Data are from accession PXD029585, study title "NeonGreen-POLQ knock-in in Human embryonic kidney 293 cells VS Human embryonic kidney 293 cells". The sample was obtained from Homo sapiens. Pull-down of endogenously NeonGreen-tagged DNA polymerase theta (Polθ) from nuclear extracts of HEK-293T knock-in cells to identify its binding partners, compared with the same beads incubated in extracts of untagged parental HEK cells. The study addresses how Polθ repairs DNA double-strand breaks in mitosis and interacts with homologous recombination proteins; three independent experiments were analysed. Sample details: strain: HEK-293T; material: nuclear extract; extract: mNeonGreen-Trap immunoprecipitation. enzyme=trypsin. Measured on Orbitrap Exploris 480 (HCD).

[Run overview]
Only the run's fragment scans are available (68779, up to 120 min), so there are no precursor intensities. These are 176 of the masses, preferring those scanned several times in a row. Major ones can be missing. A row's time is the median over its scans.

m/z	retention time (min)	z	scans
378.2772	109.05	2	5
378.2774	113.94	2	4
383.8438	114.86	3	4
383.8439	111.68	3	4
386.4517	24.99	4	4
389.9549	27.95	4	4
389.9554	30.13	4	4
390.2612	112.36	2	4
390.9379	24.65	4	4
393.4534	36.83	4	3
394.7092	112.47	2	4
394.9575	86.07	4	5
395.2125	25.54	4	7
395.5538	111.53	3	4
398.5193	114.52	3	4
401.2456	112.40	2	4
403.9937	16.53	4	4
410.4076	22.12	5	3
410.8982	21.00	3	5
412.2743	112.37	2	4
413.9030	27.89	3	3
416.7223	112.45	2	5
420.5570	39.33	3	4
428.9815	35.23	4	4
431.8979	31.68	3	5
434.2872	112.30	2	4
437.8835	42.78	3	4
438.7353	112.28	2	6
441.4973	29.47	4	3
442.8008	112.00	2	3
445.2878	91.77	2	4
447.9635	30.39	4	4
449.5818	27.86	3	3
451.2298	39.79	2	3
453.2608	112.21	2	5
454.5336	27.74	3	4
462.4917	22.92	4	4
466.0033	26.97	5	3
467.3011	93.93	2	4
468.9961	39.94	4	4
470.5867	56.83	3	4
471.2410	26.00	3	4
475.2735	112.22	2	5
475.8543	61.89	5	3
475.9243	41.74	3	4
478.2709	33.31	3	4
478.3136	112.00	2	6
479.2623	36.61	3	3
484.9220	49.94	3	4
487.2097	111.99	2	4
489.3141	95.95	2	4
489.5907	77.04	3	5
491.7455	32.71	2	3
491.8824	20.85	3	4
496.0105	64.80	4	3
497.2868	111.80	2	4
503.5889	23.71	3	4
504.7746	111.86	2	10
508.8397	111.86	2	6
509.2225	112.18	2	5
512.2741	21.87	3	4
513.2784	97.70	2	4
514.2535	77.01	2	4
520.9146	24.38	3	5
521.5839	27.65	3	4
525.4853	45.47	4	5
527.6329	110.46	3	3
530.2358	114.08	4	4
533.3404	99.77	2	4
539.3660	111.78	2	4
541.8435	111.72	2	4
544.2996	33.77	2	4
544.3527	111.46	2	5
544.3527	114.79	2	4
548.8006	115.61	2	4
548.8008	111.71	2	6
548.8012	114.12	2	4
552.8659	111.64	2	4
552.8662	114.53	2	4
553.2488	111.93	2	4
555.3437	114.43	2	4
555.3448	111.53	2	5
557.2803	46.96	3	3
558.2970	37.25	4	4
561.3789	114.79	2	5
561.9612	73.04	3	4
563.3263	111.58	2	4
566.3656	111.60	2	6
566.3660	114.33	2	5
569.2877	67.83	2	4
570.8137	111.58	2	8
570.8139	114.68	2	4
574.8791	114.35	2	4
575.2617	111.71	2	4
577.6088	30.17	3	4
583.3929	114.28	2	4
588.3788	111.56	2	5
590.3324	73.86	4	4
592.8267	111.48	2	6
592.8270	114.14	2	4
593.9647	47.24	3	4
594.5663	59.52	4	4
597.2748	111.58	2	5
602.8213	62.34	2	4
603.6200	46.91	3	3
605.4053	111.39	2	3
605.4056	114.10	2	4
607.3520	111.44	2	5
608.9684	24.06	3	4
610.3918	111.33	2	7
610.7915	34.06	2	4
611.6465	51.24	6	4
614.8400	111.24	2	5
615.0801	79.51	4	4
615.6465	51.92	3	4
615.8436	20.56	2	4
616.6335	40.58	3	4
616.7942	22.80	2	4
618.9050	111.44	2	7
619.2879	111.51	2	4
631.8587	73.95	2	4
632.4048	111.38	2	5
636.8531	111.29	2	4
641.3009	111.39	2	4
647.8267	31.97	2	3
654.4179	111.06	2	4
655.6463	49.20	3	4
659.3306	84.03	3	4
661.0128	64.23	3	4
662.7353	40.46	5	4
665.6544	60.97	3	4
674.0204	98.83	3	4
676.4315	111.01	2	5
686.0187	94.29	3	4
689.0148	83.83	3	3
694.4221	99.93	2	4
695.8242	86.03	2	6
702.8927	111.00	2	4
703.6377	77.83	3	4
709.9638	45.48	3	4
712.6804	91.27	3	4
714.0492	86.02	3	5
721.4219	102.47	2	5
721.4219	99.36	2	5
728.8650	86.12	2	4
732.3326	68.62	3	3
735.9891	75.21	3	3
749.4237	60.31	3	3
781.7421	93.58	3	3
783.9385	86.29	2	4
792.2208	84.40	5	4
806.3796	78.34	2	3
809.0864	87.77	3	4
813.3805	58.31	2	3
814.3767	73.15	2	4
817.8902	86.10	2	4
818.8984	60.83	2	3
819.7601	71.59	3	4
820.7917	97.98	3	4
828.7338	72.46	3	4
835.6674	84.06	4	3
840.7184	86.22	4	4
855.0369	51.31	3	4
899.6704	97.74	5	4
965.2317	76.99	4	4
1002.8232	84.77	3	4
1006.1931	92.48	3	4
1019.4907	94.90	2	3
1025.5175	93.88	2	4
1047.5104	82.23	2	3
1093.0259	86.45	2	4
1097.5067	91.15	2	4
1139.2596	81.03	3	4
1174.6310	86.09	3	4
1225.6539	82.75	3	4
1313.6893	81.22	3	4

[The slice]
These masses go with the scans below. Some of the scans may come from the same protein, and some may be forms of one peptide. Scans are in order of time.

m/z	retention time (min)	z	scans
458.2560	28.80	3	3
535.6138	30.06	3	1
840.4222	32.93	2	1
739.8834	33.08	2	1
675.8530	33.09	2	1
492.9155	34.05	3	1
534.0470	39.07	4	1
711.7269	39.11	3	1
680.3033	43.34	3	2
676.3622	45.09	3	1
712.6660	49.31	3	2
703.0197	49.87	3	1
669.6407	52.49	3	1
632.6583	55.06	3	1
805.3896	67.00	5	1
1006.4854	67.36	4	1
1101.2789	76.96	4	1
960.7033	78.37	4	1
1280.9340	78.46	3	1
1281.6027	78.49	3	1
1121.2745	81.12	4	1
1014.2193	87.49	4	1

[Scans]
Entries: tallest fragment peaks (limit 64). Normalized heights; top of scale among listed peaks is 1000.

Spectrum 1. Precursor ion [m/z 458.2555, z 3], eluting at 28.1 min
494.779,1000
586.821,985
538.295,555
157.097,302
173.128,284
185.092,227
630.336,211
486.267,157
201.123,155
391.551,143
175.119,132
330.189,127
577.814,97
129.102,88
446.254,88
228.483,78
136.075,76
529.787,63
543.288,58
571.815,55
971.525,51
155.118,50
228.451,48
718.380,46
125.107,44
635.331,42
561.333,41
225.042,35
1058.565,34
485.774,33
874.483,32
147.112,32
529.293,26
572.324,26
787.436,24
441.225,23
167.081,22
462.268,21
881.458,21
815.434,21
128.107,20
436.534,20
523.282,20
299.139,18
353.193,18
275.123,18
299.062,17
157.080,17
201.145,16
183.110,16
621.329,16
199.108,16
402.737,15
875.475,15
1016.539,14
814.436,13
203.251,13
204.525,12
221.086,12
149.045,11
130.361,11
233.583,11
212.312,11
Hits: {"LSPSPSSRVTVSR": 0.99}
Source protein: Lamin-B1 (LMNB1, P20700) (or a close relative)
Annotation: y1 at 175.119, y4 at 462.268, y5 at 561.333, y7^2 at 402.737, y8^2 at 446.254, y9^2 at 494.779, y10^2 at 538.295, y11^2 at 586.821, y11^3 at 391.551, y12^2 at 630.336, b2 at 201.123, y7-17 at 787.436, y9-17 at 971.525, y9-18^2 at 485.774, y9-17^2 at 486.267, y10-17 at 1058.565, y10-18^2 at 529.293, y10-17^2 at 529.787, y11-18^2 at 577.814, y12-18^2 at 621.329, b2-18 at 183.110, a2 at 173.128, internal-SP-28 at 157.097, internal-SP-18 at 167.081, internal-SP at 185.092

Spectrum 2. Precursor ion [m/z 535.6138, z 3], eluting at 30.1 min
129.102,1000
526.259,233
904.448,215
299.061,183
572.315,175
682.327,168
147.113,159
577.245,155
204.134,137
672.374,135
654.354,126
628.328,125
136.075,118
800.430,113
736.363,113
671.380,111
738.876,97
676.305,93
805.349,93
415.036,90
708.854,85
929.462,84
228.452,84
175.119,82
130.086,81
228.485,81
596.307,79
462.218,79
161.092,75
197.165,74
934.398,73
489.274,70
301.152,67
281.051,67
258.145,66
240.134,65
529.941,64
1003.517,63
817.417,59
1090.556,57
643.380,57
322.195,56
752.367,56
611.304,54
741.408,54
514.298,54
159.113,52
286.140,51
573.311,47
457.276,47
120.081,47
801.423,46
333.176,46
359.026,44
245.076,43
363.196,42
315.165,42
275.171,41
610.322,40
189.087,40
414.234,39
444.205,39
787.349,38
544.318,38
Hits: {"KIGDTSVSYKYTSR": 0.99}
Source protein: Lamin-B1 (LMNB1, P20700)
Annotation: y1 at 175.119, y3 at 363.196, y4 at 526.259, y5 at 654.354, y6 at 817.417, y7 at 904.448, y8 at 1003.517, y9 at 1090.556, y10^2 at 596.307, y12^2 at 682.327, y13^2 at 738.876, b4 at 414.234, b5^2 at 258.145, prec-17^3 at 529.941, internal-IGD at 286.140, imm(Y) at 136.075
Further peaks fit a co-eluting peptide: TSGRVAVEEVDEEGK (3+, m/z 535.60): y1 at 147.113, b2 at 189.087, y2 at 204.134, y3 at 333.176, y4 at 462.218, b6 at 572.315, y5 at 577.245, b7 at 671.380, b8 at 800.430, b9 at 929.462, y8 at 934.398

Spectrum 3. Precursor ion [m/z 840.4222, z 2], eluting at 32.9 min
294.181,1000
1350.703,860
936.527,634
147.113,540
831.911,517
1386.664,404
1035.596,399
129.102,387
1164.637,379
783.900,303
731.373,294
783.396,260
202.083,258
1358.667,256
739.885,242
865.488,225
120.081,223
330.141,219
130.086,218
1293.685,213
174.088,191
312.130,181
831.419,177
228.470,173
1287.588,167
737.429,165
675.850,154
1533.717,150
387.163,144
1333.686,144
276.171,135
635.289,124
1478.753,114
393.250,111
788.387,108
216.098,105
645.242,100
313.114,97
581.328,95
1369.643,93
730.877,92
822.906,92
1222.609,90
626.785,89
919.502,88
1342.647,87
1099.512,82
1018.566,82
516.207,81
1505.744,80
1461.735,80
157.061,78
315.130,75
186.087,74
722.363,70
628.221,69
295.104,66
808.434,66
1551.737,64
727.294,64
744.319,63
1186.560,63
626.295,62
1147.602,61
Hits: {"NSQGEEVAQRSTVFK": 0.99}
Source protein: Lamin-B1 (LMNB1, P20700)
Annotation: y1 at 147.113, y2 at 294.181, y3 at 393.250, y5 at 581.328, y6 at 737.429, y7 at 865.488, y8 at 936.527, y9 at 1035.596, y10 at 1164.637, y11 at 1293.685, y12 at 1350.703, y12^2 at 675.850, y13 at 1478.753, y13^2 at 739.885, y14^2 at 783.396, b2 at 202.083, b3 at 330.141, b4 at 387.163, b5 at 516.207, b6 at 645.242, b7 at 744.319, b10 at 1099.512, b11 at 1186.560, b12 at 1287.588, b13 at 1386.664, b14 at 1533.717, y1-18 at 129.102, y1-17 at 130.086, y2-18 at 276.171, y8-17 at 919.502, y9-17 at 1018.566, y10-17 at 1147.602, y12-17 at 1333.686, y13-17 at 1461.735, y13-18^2 at 730.877, y13-17^2 at 731.373, b3-18 at 312.130, b3-17 at 313.114, b6-17 at 628.221, b7-17 at 727.294, b12-18^2 at 635.289, b13-17 at 1369.643, a2 at 174.088, a13 at 1358.667, a14 at 1505.744, prec-18^2 at 831.419, prec-17^2 at 831.911, internal-QG at 186.087, internal-SQ at 216.098, internal-QGE at 315.130, imm(F) at 120.081, y14^2 isotope at 783.900

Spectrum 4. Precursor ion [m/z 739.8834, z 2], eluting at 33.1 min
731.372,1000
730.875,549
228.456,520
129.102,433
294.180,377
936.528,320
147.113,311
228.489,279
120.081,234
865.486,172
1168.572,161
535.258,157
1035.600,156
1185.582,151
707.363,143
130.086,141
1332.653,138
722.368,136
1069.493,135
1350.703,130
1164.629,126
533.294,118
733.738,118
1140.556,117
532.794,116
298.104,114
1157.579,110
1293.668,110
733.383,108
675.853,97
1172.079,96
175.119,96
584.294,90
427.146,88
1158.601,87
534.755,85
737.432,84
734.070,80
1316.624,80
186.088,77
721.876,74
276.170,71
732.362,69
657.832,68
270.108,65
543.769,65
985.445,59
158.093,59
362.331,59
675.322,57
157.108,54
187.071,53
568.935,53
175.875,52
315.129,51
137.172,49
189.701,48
Against scan 3, this peptide measures about 201.08 Da lighter. The peaks in common include that scan's y6, y7, y8, y9, y10, y11, y12 and y12^2. Moved by the same mass: scan 3's b4 to 186.088 (b2 here), b5 to 315.129 (b3 here), b13 to 1185.582 (b11 here), b14 to 1332.653 (b12 here).
Hits: {"QGEEVAQRSTVFK": 0.99}
Source protein: Lamin-B1 (LMNB1, P20700)
Annotation: y1 at 147.113, y2 at 294.180, y6 at 737.432, y7 at 865.486, y8 at 936.528, y9 at 1035.600, y10 at 1164.629, y11 at 1293.668, y12 at 1350.703, y12^2 at 675.853, b2 at 186.088, b3 at 315.129, b10^2 at 543.769, b11 at 1185.582, b12 at 1332.653, y1-18 at 129.102, y1-17 at 130.086, y2-18 at 276.170, b3-17 at 298.104, b4-17 at 427.146, b10-17 at 1069.493, b10-18^2 at 534.755, b10-17^2 at 535.258, b11-17 at 1168.572, b11-18^2 at 584.294, b12-18^2 at 657.832, a2 at 158.093, prec-18^2 at 730.875, prec-17^2 at 731.372, internal-GE at 187.071, imm(F) at 120.081

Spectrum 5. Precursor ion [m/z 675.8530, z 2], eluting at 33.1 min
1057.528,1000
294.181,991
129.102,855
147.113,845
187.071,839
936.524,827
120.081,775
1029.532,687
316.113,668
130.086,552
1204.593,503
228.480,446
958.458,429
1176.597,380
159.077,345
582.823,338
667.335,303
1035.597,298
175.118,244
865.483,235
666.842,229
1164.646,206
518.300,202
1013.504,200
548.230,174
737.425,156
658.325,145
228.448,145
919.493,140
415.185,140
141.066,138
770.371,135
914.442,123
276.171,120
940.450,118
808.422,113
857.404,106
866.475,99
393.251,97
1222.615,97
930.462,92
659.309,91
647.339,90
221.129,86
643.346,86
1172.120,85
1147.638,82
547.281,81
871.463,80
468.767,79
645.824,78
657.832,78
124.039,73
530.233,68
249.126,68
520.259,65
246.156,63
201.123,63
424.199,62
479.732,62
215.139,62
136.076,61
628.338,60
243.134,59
Against scan 4, the neutral mass is about 128.06 Da lighter. Recurring here: scan 4's y1, y2, y6, y7, y8, y9 and y10. Moved by the same mass, divided by the ion's charge: that scan's b3 to 187.071 (b2 here), b10^2 to 479.732 (b9^2 here), b11 to 1057.528 (b10 here), b12 to 1204.593 (b11 here).
Hits: {"GEEVAQRSTVFK": 0.99}
Source protein: Lamin-B1 (LMNB1, P20700)
Annotation: y1 at 147.113, y2 at 294.181, y3 at 393.251, y6 at 737.425, y7 at 865.483, y8 at 936.524, y8^2 at 468.767, y9 at 1035.597, y9^2 at 518.300, y10 at 1164.646, y10^2 at 582.823, y11^2 at 647.339, b2 at 187.071, b3 at 316.113, b4 at 415.185, b7 at 770.371, b8 at 857.404, b9 at 958.458, b9^2 at 479.732, b10 at 1057.528, b11 at 1204.593, y1-18 at 129.102, y1-17 at 130.086, y2-18 at 276.171, y8-17 at 919.493, b9-18 at 940.450, b10-18^2 at 520.259, a2 at 159.077, a9 at 930.462, a10 at 1029.532, a11 at 1176.597, prec-18^2 at 666.842, prec-17^2 at 667.335, internal-TV at 201.123, imm(F) at 120.081

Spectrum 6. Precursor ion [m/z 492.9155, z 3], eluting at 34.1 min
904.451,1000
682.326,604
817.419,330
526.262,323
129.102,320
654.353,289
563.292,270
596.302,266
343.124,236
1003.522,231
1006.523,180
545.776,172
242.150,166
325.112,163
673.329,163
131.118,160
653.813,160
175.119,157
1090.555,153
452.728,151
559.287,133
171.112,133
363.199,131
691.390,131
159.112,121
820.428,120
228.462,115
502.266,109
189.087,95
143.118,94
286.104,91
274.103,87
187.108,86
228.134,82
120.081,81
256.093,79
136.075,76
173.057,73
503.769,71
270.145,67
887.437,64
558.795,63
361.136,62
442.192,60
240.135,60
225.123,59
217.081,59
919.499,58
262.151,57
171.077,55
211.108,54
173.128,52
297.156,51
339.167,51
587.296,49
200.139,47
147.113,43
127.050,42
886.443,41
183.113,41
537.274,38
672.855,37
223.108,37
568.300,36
Compared with scan 2, this peptide measures about 128.09 Da lighter. The peaks in common include that scan's y4, y5, y6, y7, y8, y9, y10^2 and y12^2.
Hits: {"IGDTSVSYKYTSR": 0.99}
Source protein: Lamin-B1 (LMNB1, P20700)
Annotation: y1 at 175.119, y2 at 262.151, y3 at 363.199, y4 at 526.262, y5 at 654.353, y6 at 817.419, y7 at 904.451, y7^2 at 452.728, y8 at 1003.522, y8^2 at 502.266, y9 at 1090.555, y9^2 at 545.776, y10^2 at 596.302, y11^2 at 653.813, y12^2 at 682.326, b2 at 171.112, y7-18 at 886.443, y10-18^2 at 587.296, y12-18^2 at 673.329, a2 at 143.118, internal-SV-28 at 159.112, internal-TS-18 at 171.077, internal-GD at 173.057, internal-SV at 187.108, internal-TS at 189.087, internal-DT at 217.081, internal-GDT-18 at 256.093, internal-GDT at 274.103, internal-GDTS at 361.136, imm(Y) at 136.075
Further peaks fit a co-eluting peptide: LQVQSVEKPQYR (3+, m/z 492.27): b2 at 242.150, y4 at 563.292, y5 at 691.390, y6 at 820.428, y7 at 919.499, y8 at 1006.523

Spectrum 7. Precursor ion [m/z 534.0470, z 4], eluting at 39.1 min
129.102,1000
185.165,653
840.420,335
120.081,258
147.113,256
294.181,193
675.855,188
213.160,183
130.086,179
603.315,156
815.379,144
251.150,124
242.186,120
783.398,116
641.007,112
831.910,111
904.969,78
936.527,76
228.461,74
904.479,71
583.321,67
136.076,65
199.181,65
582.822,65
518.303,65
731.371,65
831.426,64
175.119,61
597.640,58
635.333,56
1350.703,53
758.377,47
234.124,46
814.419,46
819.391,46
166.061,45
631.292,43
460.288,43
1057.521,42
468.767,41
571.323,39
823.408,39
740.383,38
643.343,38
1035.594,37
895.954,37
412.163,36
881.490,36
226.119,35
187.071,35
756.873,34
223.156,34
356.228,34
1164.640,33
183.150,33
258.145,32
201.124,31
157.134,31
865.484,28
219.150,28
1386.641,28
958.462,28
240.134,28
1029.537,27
Relative to scan 3, the neutral mass is about 453.33 Da heavier. Shared peaks include scan 3's y2, y7, y8, y9, y10, y12, y12^2 and y14^2.
Hits: {"VILKNSQGEEVAQRSTVFK": 0.99}
Source protein: Lamin-B1 (LMNB1, P20700)
Annotation: y1 at 147.113, y2 at 294.181, y7 at 865.484, y8 at 936.527, y8^2 at 468.767, y9 at 1035.594, y9^2 at 518.303, y10 at 1164.640, y10^2 at 582.822, y12 at 1350.703, y12^2 at 675.855, y14^2 at 783.398, y15^2 at 840.420, y16^3 at 603.315, y17^3 at 641.007, b2 at 213.160, y1-18 at 129.102, y1-17 at 130.086, y13-17^2 at 731.371, y15-17^2 at 831.910, y16-17^2 at 895.954, a2 at 185.165, internal-GE at 187.071, internal-TV at 201.124, internal-LK at 242.186, internal-LKN at 356.228, imm(F) at 120.081, y10^2 isotope at 583.321

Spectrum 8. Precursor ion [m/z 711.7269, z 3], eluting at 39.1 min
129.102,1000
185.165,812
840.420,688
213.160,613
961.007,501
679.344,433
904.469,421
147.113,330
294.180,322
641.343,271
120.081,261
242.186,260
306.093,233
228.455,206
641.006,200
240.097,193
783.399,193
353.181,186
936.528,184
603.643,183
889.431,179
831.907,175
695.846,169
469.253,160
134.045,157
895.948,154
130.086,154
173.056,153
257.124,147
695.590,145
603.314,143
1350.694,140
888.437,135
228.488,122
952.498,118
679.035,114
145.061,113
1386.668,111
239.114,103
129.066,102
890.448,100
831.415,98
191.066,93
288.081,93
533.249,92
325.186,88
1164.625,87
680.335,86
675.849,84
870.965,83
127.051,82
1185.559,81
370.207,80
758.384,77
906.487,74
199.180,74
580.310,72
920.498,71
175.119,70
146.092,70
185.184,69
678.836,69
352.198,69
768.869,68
Same neutral mass as scan 7, in a different charge state and at about the same time. Shared peaks include scan 7's y8, y10, y12, y12^2, y14^2, y15^2, y16^3 and y17^3.
Hits: {"VILKNSQGEEVAQRSTVFK": 0.99}
Source protein: Lamin-B1 (LMNB1, P20700)
Annotation: y1 at 147.113, y2 at 294.180, y8 at 936.528, y10 at 1164.625, y12 at 1350.694, y12^2 at 675.849, y14^2 at 783.399, y15^2 at 840.420, y16^2 at 904.469, y16^3 at 603.314, y17^2 at 961.007, y17^3 at 641.006, b2 at 213.160, b16^2 at 870.965, b17^2 at 920.498, y1-18 at 129.102, y1-17 at 130.086, y15-18^2 at 831.415, y15-17^2 at 831.907, y16-17^2 at 895.948, b9-17 at 952.498, a2 at 185.165, internal-LK at 242.186, imm(F) at 120.081, y17^3 isotope at 641.343

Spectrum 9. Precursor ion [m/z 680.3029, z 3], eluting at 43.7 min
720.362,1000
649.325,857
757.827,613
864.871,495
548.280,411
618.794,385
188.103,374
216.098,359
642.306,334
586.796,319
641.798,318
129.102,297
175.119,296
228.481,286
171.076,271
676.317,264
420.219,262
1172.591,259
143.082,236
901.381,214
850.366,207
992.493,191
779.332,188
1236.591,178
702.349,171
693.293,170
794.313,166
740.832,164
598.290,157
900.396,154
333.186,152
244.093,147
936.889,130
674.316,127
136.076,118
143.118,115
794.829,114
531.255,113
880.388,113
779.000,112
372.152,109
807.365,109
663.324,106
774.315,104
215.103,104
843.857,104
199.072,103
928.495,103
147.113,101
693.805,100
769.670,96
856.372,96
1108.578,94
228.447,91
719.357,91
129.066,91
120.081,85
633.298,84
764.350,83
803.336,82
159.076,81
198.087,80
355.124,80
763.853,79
Hits: {"NTSEQDQPM[+15.9949]GGWEM[+15.9949]IRK": 0.90}
Source protein: Lamin-B1 (LMNB1, P20700)
Annotation: y1 at 147.113, y8 at 992.493, y10 at 1236.591, y10^2 at 618.794, b2 at 216.098, y1-18 at 129.102, y8-64 at 928.495, y10-64 at 1172.591, y10-64^2 at 586.796, y11-17^2 at 674.316, b2-18 at 198.087, b2-17 at 199.072, a2 at 188.103

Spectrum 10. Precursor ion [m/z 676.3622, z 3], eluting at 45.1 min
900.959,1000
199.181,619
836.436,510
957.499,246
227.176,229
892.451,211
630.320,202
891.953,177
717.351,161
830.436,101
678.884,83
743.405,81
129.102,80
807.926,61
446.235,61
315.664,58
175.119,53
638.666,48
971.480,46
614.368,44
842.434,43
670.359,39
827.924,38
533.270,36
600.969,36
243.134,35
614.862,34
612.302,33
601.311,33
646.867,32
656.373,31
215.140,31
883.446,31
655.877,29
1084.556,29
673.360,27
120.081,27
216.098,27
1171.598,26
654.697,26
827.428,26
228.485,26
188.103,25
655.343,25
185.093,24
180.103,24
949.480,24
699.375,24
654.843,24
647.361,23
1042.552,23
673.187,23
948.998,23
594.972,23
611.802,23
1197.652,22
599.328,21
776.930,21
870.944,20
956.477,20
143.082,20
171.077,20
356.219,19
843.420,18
Hits: {"LLEGEEERLKLSPSPSSR": 0.99}
Source protein: Lamin-B1 (LMNB1, P20700) (or a close relative)
Annotation: y1 at 175.119, y4 at 446.235, y5 at 533.270, y6 at 630.320, y6^2 at 315.664, y7 at 717.351, y8 at 830.436, y11^2 at 614.368, y12^2 at 678.884, y13^2 at 743.405, y14^2 at 807.926, y15^2 at 836.436, y16^2 at 900.959, y17^2 at 957.499, y17^3 at 638.666, b2 at 227.176, b3 at 356.219, b8 at 956.477, b10 at 1197.652, b10^2 at 599.328, b11^2 at 655.877, y15-18^2 at 827.428, y15-17^2 at 827.924, y16-18^2 at 891.953, y16-17^2 at 892.451, y17-17^2 at 948.998, b11-18^2 at 646.867, b11-17^2 at 647.361, a2 at 199.181, prec-18^3 at 670.359, internal-SP at 185.093, internal-LE-28 at 215.140, internal-LE at 243.134, b11^2 isotope at 656.373

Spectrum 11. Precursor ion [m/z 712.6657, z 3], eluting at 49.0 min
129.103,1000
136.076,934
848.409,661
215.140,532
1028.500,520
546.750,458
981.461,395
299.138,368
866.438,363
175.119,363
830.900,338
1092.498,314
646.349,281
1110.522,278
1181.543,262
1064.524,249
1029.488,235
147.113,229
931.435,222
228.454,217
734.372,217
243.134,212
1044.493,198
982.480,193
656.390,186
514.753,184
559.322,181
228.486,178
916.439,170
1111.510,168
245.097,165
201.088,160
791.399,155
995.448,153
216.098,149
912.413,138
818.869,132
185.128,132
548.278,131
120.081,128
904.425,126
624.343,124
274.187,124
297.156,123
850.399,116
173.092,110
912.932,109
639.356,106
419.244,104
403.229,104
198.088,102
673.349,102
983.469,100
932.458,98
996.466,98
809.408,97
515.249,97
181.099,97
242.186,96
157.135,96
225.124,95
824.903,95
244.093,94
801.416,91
Hits: {"LKNTSEQDQPM[+15.9949]GGWEMIR": 0.99}
Source protein: Lamin-B1 (LMNB1, P20700)
Annotation: y1 at 175.119, y3 at 419.244, y4 at 548.278, y5 at 734.372, y6 at 791.399, y7 at 848.409, y8 at 995.448, y9 at 1092.498, y9^2 at 546.750, b2 at 242.186, b6 at 673.349, b7 at 801.416, b8 at 916.439, b9 at 1044.493, y9-64 at 1028.500, y9-64^2 at 514.753
Further peaks fit a co-eluting peptide: ELAEDGYSGVEVR (2+, m/z 712.34): b2 at 243.134, y2 at 274.187, y3 at 403.229, y5 at 559.322, y6 at 646.349, y8 at 866.438, y9 at 981.461, y11 at 1181.543

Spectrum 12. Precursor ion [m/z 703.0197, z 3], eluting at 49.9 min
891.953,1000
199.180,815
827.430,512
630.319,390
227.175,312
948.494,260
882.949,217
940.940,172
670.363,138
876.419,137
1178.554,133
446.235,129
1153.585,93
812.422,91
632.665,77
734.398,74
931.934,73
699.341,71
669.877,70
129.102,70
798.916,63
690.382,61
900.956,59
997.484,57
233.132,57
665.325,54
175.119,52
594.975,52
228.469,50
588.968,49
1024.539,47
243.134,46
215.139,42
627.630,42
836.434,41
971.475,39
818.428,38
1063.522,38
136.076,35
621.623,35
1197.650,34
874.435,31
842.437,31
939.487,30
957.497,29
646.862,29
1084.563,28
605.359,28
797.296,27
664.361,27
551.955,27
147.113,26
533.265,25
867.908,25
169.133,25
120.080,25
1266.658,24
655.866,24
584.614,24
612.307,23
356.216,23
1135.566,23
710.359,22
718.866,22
Relative to scan 10, the neutral mass is about 79.97 Da heavier. Recurring here: that scan's b2, b3, b10, b11^2, y1, y4, y5 and y6. Moved by the same mass, divided by the ion's charge: scan 10's y12^2 to 718.866, y15^2 to 876.419, y16^2 to 940.940, y17^2 to 997.484, y17^3 to 665.325.
Hits: {"LLEGEEERLKLS[+79.9663]PSPSSR": 0.98}
Source protein: Lamin-B1 (LMNB1, P20700) (or a close relative)
Annotation: y1 at 175.119, y4 at 446.235, y5 at 533.265, y6 at 630.319, y12^2 at 718.866, y15^2 at 876.419, y15^3 at 584.614, y16^2 at 940.940, y16^3 at 627.630, y17^2 at 997.484, y17^3 at 665.325, b2 at 227.175, b3 at 356.216, b10 at 1197.650, b11^2 at 655.866, y6-18 at 612.307, y7-98 at 699.341, y8-98 at 812.422, y11-98^2 at 605.359, y12-98^2 at 669.877, y12-17^2 at 710.359, y13-98^2 at 734.398, y14-98^2 at 798.916, y15-98^2 at 827.430, y15-17^2 at 867.908, y16-98^2 at 891.953, y16-18^2 at 931.934, y17-98^2 at 948.494, b11-18^2 at 646.862, b12-98^2 at 690.382, a2 at 199.180, prec-98^3 at 670.363, internal-LE-28 at 215.139, internal-LE at 243.134

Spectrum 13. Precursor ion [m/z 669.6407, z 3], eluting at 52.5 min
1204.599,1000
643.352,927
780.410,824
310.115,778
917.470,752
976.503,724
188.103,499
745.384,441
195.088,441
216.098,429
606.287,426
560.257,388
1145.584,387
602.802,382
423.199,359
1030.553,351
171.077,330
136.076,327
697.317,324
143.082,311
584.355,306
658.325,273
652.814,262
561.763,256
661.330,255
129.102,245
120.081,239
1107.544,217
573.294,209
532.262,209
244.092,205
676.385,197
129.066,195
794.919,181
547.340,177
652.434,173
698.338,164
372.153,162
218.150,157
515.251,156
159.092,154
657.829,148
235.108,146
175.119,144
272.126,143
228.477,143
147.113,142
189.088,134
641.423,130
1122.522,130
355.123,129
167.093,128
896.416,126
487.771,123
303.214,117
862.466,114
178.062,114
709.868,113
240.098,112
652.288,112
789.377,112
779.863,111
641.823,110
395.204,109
Against scan 9, this peptide measures about 31.99 Da lighter. Shared peaks include scan 9's b2 and y1. Shifted by that mass, divided by the ion's charge: scan 9's y10 to 1204.599, y10^2 to 602.802.
Hits: {"NTSEQDQPMGGWEMIRK": 0.99}
Source protein: Lamin-B1 (LMNB1, P20700)
Annotation: y1 at 147.113, y2 at 303.214, y4 at 547.340, y5 at 676.385, y6 at 862.466, y8 at 976.503, y9 at 1107.544, y10 at 1204.599, y10^2 at 602.802, y15^2 at 896.416, b2 at 216.098, y1-18 at 129.102, y11-18^2 at 657.829, y11-17^2 at 658.325, y13-17^2 at 779.863, a2 at 188.103, internal-QDQ at 372.153, internal-WEMI at 560.257, imm(W) at 159.092

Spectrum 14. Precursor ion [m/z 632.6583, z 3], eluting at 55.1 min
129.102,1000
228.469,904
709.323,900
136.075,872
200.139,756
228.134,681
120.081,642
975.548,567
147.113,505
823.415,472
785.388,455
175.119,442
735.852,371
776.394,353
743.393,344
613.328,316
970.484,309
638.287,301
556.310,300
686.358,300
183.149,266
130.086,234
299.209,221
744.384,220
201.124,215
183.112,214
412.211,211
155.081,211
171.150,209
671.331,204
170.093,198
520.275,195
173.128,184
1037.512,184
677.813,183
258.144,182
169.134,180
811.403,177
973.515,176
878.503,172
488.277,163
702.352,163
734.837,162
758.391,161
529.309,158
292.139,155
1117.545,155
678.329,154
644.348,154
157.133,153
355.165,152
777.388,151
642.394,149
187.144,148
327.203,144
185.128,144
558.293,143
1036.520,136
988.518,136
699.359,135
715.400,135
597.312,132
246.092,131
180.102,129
Hits: {"AGVVVEEELFHQQGTPR": 0.99}
Source protein: Lamin-B1 (LMNB1, P20700)
Annotation: y1 at 175.119, y6 at 686.358, y7 at 823.415, y7^2 at 412.211, y8 at 970.484, y11^2 at 671.331, y12^2 at 735.852, y13^2 at 785.388, b3 at 228.134, b4 at 327.203, a3 at 200.139, a4 at 299.209, imm(F) at 120.081

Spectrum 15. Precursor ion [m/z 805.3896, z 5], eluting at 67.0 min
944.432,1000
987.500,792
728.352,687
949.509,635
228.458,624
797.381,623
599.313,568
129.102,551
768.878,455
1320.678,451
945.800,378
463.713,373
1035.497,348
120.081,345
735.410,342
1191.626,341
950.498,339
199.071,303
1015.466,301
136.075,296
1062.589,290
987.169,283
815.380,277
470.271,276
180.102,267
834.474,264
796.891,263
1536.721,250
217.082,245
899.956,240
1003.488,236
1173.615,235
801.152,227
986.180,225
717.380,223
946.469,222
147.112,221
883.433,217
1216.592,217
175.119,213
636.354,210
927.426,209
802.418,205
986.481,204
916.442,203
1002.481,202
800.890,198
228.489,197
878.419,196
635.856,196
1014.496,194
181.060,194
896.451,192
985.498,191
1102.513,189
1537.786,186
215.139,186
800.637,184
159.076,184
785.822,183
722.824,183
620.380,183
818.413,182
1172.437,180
Hits: {"RVDVEESEASSSVSISHSASATGNVCIEEIDVDGKFIR": 0.99}
Source protein: Lamin-B1 (LMNB1, P20700)
Annotation: y1 at 175.119, y5 at 620.380, y6 at 735.410, y7 at 834.474, y8 at 949.509, y9 at 1062.589, y10 at 1191.626, y11 at 1320.678, y12^2 at 717.380, y13^2 at 768.878, y14^2 at 818.413, y25^3 at 883.433, y29^3 at 1003.488, b4 at 470.271, b5 at 599.313, b6 at 728.352, b7 at 815.380, b8 at 944.432, b9 at 1015.466, b10 at 1102.513, y10-18 at 1173.615, b2-17^2 at 120.081, b7-18 at 797.381, b8-18^2 at 463.713, b14-18^2 at 722.824, internal-AS at 159.076, internal-ES-18 at 199.071, internal-ES at 217.082

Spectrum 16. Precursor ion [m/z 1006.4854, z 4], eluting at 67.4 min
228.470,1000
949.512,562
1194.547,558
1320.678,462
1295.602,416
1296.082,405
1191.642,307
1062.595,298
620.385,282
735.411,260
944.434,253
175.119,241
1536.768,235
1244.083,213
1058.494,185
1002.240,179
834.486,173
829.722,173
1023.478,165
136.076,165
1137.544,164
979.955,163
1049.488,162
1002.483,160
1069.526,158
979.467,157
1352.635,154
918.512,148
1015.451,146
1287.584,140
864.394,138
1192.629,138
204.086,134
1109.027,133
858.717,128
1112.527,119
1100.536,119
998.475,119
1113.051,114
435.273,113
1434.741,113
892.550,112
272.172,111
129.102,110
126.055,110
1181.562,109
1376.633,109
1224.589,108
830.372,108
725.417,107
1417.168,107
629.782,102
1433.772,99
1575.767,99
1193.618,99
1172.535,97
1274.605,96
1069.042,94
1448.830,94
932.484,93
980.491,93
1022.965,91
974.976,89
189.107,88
Same neutral mass as scan 15, in a different charge state and at about the same time. Recurring here: that scan's y1, y5, y6, y7, y8, y9, y10 and y11.
Hits: {"RVDVEESEASSSVSISHSASATGNVCIEEIDVDGKFIR": 0.99}
Source protein: Lamin-B1 (LMNB1, P20700)
Annotation: y1 at 175.119, y3 at 435.273, y5 at 620.385, y6 at 735.411, y7 at 834.486, y8 at 949.512, y9 at 1062.595, y10 at 1191.642, y11 at 1320.678, y12 at 1433.772, y13 at 1536.768, y20^2 at 1069.042, y21^2 at 1112.527, y23^2 at 1224.589, b8 at 944.434, b9 at 1015.451, b15 at 1575.767, b19^2 at 979.467, b20^2 at 1022.965, b21^2 at 1058.494, b22^2 at 1109.027, b23^2 at 1137.544, b24^2 at 1194.547, b25^2 at 1244.083, b25^3 at 829.722, b26^2 at 1295.602, y8-17 at 932.484, b12-18^2 at 629.782, b21-18^2 at 1049.488, prec-17^4 at 1002.240, prec-17^4 isotope at 1002.483

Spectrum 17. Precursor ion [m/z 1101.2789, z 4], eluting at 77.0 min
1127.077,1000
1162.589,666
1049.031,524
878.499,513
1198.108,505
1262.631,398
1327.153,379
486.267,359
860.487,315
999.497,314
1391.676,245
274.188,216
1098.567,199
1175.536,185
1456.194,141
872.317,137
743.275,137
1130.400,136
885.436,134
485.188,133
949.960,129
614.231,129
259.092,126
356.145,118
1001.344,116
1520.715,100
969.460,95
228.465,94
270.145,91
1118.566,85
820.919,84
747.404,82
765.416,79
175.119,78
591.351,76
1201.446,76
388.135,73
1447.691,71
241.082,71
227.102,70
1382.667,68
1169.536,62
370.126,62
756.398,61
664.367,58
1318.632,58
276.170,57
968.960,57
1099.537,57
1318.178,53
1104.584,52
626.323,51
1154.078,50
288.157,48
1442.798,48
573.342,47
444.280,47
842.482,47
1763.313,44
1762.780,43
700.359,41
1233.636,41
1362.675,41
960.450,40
Hits: {"STVFKTTIPEEEEEEEEAAGVVVEEELFHQQGTPRASNR": 0.99}
Source protein: Lamin-B1 (LMNB1, P20700)
Annotation: y1 at 175.119, y11^2 at 626.323, y13^2 at 756.398, y14^2 at 820.919, y15^2 at 885.436, y16^2 at 949.960, y17^2 at 999.497, y18^2 at 1049.031, y19^2 at 1098.567, y20^2 at 1127.077, y21^2 at 1162.589, y22^2 at 1198.108, y23^2 at 1262.631, y24^2 at 1327.153, y25^2 at 1391.676, y26^2 at 1456.194, y27^2 at 1520.715, y31^3 at 1175.536, b3 at 288.157, b6 at 664.367, b7 at 765.416, b8 at 878.499, b10 at 1104.584, b11 at 1233.636, b12 at 1362.675, y20-17^2 at 1118.566, y21-17^2 at 1154.078, y24-17^2 at 1318.632, y25-18^2 at 1382.667, y26-17^2 at 1447.691, b3-18 at 270.145, b7-18 at 747.404, b8-18 at 860.487, internal-PE at 227.102, internal-EE-18 at 241.082, internal-EE at 259.092, internal-FK at 276.170, internal-PEE at 356.145, internal-EEE-18 at 370.126, internal-EEE at 388.135, internal-KTTI at 444.280, internal-PEEE at 485.188, internal-PEEEE at 614.231, internal-PEEEEE at 743.275

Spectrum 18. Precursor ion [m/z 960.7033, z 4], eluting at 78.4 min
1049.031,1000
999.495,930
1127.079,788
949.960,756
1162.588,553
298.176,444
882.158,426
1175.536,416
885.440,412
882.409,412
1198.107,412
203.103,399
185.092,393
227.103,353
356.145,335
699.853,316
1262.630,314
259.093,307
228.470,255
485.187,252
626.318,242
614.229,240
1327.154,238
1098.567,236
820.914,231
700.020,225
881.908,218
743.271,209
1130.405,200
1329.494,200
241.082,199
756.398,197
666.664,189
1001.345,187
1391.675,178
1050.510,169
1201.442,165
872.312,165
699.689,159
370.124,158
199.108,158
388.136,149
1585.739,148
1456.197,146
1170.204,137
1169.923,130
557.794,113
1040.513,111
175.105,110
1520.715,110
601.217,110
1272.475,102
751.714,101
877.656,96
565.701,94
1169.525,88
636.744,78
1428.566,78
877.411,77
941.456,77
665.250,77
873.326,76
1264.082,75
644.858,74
Compared with scan 17, the neutral mass is about 562.30 Da lighter. Shared peaks include scan 17's y21^2, y22^2, y23^2, y24^2, y25^2, y26^2, y27^2 and y31^3.
Hits: {"TTIPEEEEEEEEAAGVVVEEELFHQQGTPRASNR": 0.99}
Source protein: Lamin-B1 (LMNB1, P20700)
Annotation: y10^2 at 557.794, y11^2 at 626.318, y12^2 at 699.853, y13^2 at 756.398, y14^2 at 820.914, y15^2 at 885.440, y16^2 at 949.960, y17^2 at 999.495, y17^3 at 666.664, y18^2 at 1049.031, y18^3 at 699.689, y19^2 at 1098.567, y20^2 at 1127.079, y20^3 at 751.714, y21^2 at 1162.588, y22^2 at 1198.107, y23^2 at 1262.630, y24^2 at 1327.154, y25^2 at 1391.675, y26^2 at 1456.197, y27^2 at 1520.715, y31^3 at 1175.536, y31^4 at 881.908, b2 at 203.103, y16-17^2 at 941.456, y18-17^2 at 1040.513, b2-18 at 185.092, b3-18 at 298.176, a2 at 175.105, internal-TP at 199.108, internal-PE at 227.103, internal-EE-18 at 241.082, internal-EE at 259.093, internal-PEE at 356.145, internal-EEE-18 at 370.124, internal-EEE at 388.136, internal-PEEE at 485.187, internal-PEEEE at 614.229, internal-PEEEEE at 743.271, y18^3 isotope at 700.020, y31^4 isotope at 882.158, y31^4 2nd isotope at 882.409

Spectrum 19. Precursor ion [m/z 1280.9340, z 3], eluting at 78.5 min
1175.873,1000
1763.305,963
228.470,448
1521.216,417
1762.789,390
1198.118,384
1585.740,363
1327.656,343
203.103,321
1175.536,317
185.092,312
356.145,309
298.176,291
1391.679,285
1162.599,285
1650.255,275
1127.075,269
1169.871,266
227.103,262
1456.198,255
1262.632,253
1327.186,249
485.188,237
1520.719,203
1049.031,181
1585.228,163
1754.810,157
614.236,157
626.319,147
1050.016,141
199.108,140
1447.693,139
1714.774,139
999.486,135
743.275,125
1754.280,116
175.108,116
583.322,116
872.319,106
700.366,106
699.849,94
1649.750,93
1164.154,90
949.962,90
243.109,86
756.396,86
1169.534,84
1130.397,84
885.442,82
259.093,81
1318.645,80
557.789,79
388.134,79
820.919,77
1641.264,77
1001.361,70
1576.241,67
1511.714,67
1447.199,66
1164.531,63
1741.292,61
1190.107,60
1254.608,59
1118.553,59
Hits: {"TTIPEEEEEEEEAAGVVVEEELFHQQGTPRASNR via the M+1 peak": 0.99}
Source protein: Lamin-B1 (LMNB1, P20700)
Annotation: y10^2 at 557.789, y11^2 at 626.319, y12^2 at 699.849, y13^2 at 756.396, y14^2 at 820.919, y15^2 at 885.442, y16^2 at 949.962, y17^2 at 999.486, y18^2 at 1049.031, y20^2 at 1127.075, y21^2 at 1162.599, y22^2 at 1198.118, y23^2 at 1262.632, y25^2 at 1391.679, y26^2 at 1456.198, y27^2 at 1520.719, y28^2 at 1585.228, y29^2 at 1649.750, y31^2 at 1762.789, y31^3 at 1175.536, b2 at 203.103, y20-17^2 at 1118.553, y24-17^2 at 1318.645, y26-18^2 at 1447.199, y26-17^2 at 1447.693, y27-18^2 at 1511.714, y28-18^2 at 1576.241, y29-17^2 at 1641.264, y31-17^2 at 1754.280, b2-18 at 185.092, b3-18 at 298.176, a2 at 175.108, internal-TP at 199.108, internal-PE at 227.103, internal-EE at 259.093, internal-PEE at 356.145, internal-EEE at 388.134, internal-PEEE at 485.188, internal-PEEEE at 614.236, internal-PEEEEE at 743.275, y31^3 isotope at 1175.873, y27^2 isotope at 1521.216, y28^2 isotope at 1585.740, y29^2 isotope at 1650.255, y31^2 isotope at 1763.305

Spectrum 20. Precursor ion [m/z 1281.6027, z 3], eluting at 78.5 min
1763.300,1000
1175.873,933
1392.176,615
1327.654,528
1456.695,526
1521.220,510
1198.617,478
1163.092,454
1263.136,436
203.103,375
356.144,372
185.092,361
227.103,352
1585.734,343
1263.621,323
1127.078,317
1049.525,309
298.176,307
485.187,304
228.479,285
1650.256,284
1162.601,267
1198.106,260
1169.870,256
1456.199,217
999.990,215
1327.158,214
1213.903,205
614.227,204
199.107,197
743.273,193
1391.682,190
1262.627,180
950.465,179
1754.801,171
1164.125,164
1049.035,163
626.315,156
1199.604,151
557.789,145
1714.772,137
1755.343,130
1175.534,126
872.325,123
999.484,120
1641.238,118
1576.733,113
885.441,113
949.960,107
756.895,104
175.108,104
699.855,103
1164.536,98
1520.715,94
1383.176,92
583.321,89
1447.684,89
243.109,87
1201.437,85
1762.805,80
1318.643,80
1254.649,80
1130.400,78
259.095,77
Hits: {"TTIPEEEEEEEEAAGVVVEEELFHQQGTPRASNR via the M+3 peak": 0.98}
Source protein: Lamin-B1 (LMNB1, P20700)
Annotation: y10^2 at 557.789, y11^2 at 626.315, y12^2 at 699.855, y15^2 at 885.441, y16^2 at 949.960, y17^2 at 999.484, y18^2 at 1049.035, y20^2 at 1127.078, y21^2 at 1162.601, y22^2 at 1198.106, y23^2 at 1262.627, y24^2 at 1327.158, y25^2 at 1391.682, y26^2 at 1456.199, y27^2 at 1520.715, y31^2 at 1762.805, y31^3 at 1175.534, b2 at 203.103, y24-17^2 at 1318.643, y25-17^2 at 1383.176, y26-17^2 at 1447.684, y28-17^2 at 1576.733, y29-17^2 at 1641.238, b2-18 at 185.092, b3-18 at 298.176, a2 at 175.108, internal-PEE at 356.144, internal-PEEE at 485.187, internal-PEEEE at 614.227, internal-PEEEEE at 743.273, y16^2 isotope at 950.465, y17^2 isotope at 999.990, y21^2 isotope at 1163.092, y31^3 isotope at 1175.873, y22^2 isotope at 1198.617, y23^2 isotope at 1263.136, y24^2 isotope at 1327.654, y25^2 isotope at 1392.176, y26^2 isotope at 1456.695, y27^2 isotope at 1521.220, y31^2 isotope at 1763.300

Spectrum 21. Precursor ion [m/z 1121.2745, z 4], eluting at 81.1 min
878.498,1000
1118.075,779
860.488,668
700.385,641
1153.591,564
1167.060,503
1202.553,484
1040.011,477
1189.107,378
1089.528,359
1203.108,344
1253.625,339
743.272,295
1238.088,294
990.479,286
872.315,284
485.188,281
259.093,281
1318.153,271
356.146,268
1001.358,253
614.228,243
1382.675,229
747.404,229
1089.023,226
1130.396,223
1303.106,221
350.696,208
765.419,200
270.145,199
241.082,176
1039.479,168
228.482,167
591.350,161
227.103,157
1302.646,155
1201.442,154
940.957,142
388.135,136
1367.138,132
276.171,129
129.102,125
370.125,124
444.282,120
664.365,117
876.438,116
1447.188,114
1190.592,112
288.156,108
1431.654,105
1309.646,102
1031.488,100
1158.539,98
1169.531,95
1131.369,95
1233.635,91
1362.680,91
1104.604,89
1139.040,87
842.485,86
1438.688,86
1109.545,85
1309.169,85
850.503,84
Compared with scan 17, this peptide measures about 79.98 Da heavier. The peaks in common include scan 17's b3, b6, b7, b8, b10, b11 and b12. Moved by the same mass, divided by the ion's charge: scan 17's y17^2 to 1039.479, y18^2 to 1089.023, y20^2 to 1167.060, y22^2 to 1238.088, y24^2 to 1367.138.
Hits: {"STVFKTTIPEEEEEEEEAAGVVVEEELFHQQGT[+79.9663]PRASNR": 0.85}
Source protein: Lamin-B1 (LMNB1, P20700)
Annotation: y6 at 700.385, y6^2 at 350.696, y17^2 at 1039.479, y18^2 at 1089.023, y20^2 at 1167.060, y22^2 at 1238.088, y24^2 at 1367.138, y25^2 at 1431.654, b3 at 288.156, b6 at 664.365, b7 at 765.419, b8 at 878.498, b10 at 1104.604, b11 at 1233.635, b12 at 1362.680, y15-98^2 at 876.438, y16-98^2 at 940.957, y17-98^2 at 990.479, y18-98^2 at 1040.011, y20-98^2 at 1118.075, y20-17^2 at 1158.539, y21-98^2 at 1153.591, y22-98^2 at 1189.107, y23-98^2 at 1253.625, y24-98^2 at 1318.153, y25-98^2 at 1382.675, y26-98^2 at 1447.188, b3-18 at 270.145, b7-18 at 747.404, b8-18 at 860.488, a8 at 850.503, internal-PE at 227.103, internal-EE-18 at 241.082, internal-EE at 259.093, internal-FK at 276.171, internal-PEE at 356.146, internal-EEE-18 at 370.125, internal-EEE at 388.135, internal-KTTI at 444.282, internal-PEEE at 485.188, internal-PEEEE at 614.228, internal-PEEEEE at 743.272, y18^2 isotope at 1089.528

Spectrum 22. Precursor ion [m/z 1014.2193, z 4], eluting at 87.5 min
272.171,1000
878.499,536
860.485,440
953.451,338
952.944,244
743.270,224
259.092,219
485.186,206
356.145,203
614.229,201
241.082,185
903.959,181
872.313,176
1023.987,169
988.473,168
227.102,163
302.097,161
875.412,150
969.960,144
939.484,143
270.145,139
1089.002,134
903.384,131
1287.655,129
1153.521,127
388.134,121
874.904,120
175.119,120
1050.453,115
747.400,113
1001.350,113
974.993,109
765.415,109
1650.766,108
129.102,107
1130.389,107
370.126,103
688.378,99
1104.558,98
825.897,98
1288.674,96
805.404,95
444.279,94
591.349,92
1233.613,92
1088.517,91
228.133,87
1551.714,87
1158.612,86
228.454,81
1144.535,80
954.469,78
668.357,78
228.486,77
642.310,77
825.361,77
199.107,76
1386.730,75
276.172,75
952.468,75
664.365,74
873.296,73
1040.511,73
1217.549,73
Compared with scan 21, this peptide measures about 428.22 Da lighter. Shared peaks include that scan's b6, b7 and b8. Moved by the same mass, divided by the ion's charge: that scan's y6 to 272.171 (y2 here), y17^2 to 825.361 (y13^2 here), y18^2 to 874.904 (y14^2 here), y20^2 to 952.944 (y16^2 here), y22^2 to 1023.987 (y18^2 here).
Hits: {"STVFKTTIPEEEEEEEEAAGVVVEEELFHQQGT[+79.9663]PR": 0.95}
Source protein: Lamin-B1 (LMNB1, P20700)
Annotation: y1 at 175.119, y2 at 272.171, y7 at 903.384, y8 at 1050.453, y13^2 at 825.361, y14^2 at 874.904, y16^2 at 952.944, y17^2 at 988.473, y18^2 at 1023.987, y19^2 at 1088.517, y21^2 at 1217.549, b6 at 664.365, b7 at 765.415, b8 at 878.499, b15^2 at 875.412, b21^2 at 1153.521, y6-98 at 668.357, y7-98 at 805.404, y8-98 at 952.468, y16-98^2 at 903.959, y17-98^2 at 939.484, y18-98^2 at 974.993, b3-18 at 270.145, b7-18 at 747.400, b8-18 at 860.485, b21-18^2 at 1144.535, internal-PE-28 at 199.107, internal-PE at 227.102, internal-AGV at 228.133, internal-EE-18 at 241.082, internal-EE at 259.092, internal-FK at 276.172, internal-PEE at 356.145, internal-EEE-18 at 370.126, internal-EEE at 388.134, internal-KTTI at 444.279, internal-PEEE at 485.186, internal-PEEEE at 614.229, internal-PEEEEE at 743.270, y16^2 isotope at 953.451

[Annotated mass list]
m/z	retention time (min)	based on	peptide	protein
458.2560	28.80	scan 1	LSPSPSSRVTVSR	LMNB1 (or a close relative)
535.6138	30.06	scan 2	KIGDTSVSYKYTSR	LMNB1
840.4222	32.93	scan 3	NSQGEEVAQRSTVFK	LMNB1
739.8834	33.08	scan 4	QGEEVAQRSTVFK	LMNB1
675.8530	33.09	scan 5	GEEVAQRSTVFK	LMNB1
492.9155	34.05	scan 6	IGDTSVSYKYTSR	LMNB1
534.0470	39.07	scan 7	VILKNSQGEEVAQRSTVFK	LMNB1
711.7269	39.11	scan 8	VILKNSQGEEVAQRSTVFK	LMNB1
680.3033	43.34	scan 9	NTSEQDQPM[+15.9949]GGWEM[+15.9949]IRK	LMNB1
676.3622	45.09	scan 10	LLEGEEERLKLSPSPSSR	LMNB1 (or a close relative)
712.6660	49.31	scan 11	LKNTSEQDQPM[+15.9949]GGWEMIR	LMNB1
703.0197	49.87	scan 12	LLEGEEERLKLS[+79.9663]PSPSSR	LMNB1 (or a close relative)
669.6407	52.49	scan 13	NTSEQDQPMGGWEMIRK	LMNB1
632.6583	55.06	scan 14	AGVVVEEELFHQQGTPR	LMNB1
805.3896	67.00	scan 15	RVDVEESEASSSVSISHSASATGNVCIEEIDVDGKFIR	LMNB1
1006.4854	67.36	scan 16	RVDVEESEASSSVSISHSASATGNVCIEEIDVDGKFIR	LMNB1
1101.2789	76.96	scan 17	STVFKTTIPEEEEEEEEAAGVVVEEELFHQQGTPRASNR	LMNB1
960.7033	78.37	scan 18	TTIPEEEEEEEEAAGVVVEEELFHQQGTPRASNR	LMNB1
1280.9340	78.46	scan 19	TTIPEEEEEEEEAAGVVVEEELFHQQGTPRASNR via the M+1 peak	LMNB1
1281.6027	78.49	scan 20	TTIPEEEEEEEEAAGVVVEEELFHQQGTPRASNR via the M+3 peak	LMNB1
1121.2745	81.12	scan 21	STVFKTTIPEEEEEEEEAAGVVVEEELFHQQGT[+79.9663]PRASNR	LMNB1
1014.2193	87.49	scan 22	STVFKTTIPEEEEEEEEAAGVVVEEELFHQQGT[+79.9663]PR	LMNB1

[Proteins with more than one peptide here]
- Scans 1, 2, 3, 4, 5, 6, 7, 8, 9, 10, 11, 12, 13, 14, 15, 16, 17, 18, 19, 20, 21 and 22: 15 peptides of Lamin-B1 (LMNB1, P20700). These scans cover residues 380-402, 418-487 and 529-581 of its 586 residues. 2 of the peptides could also come from a close relative.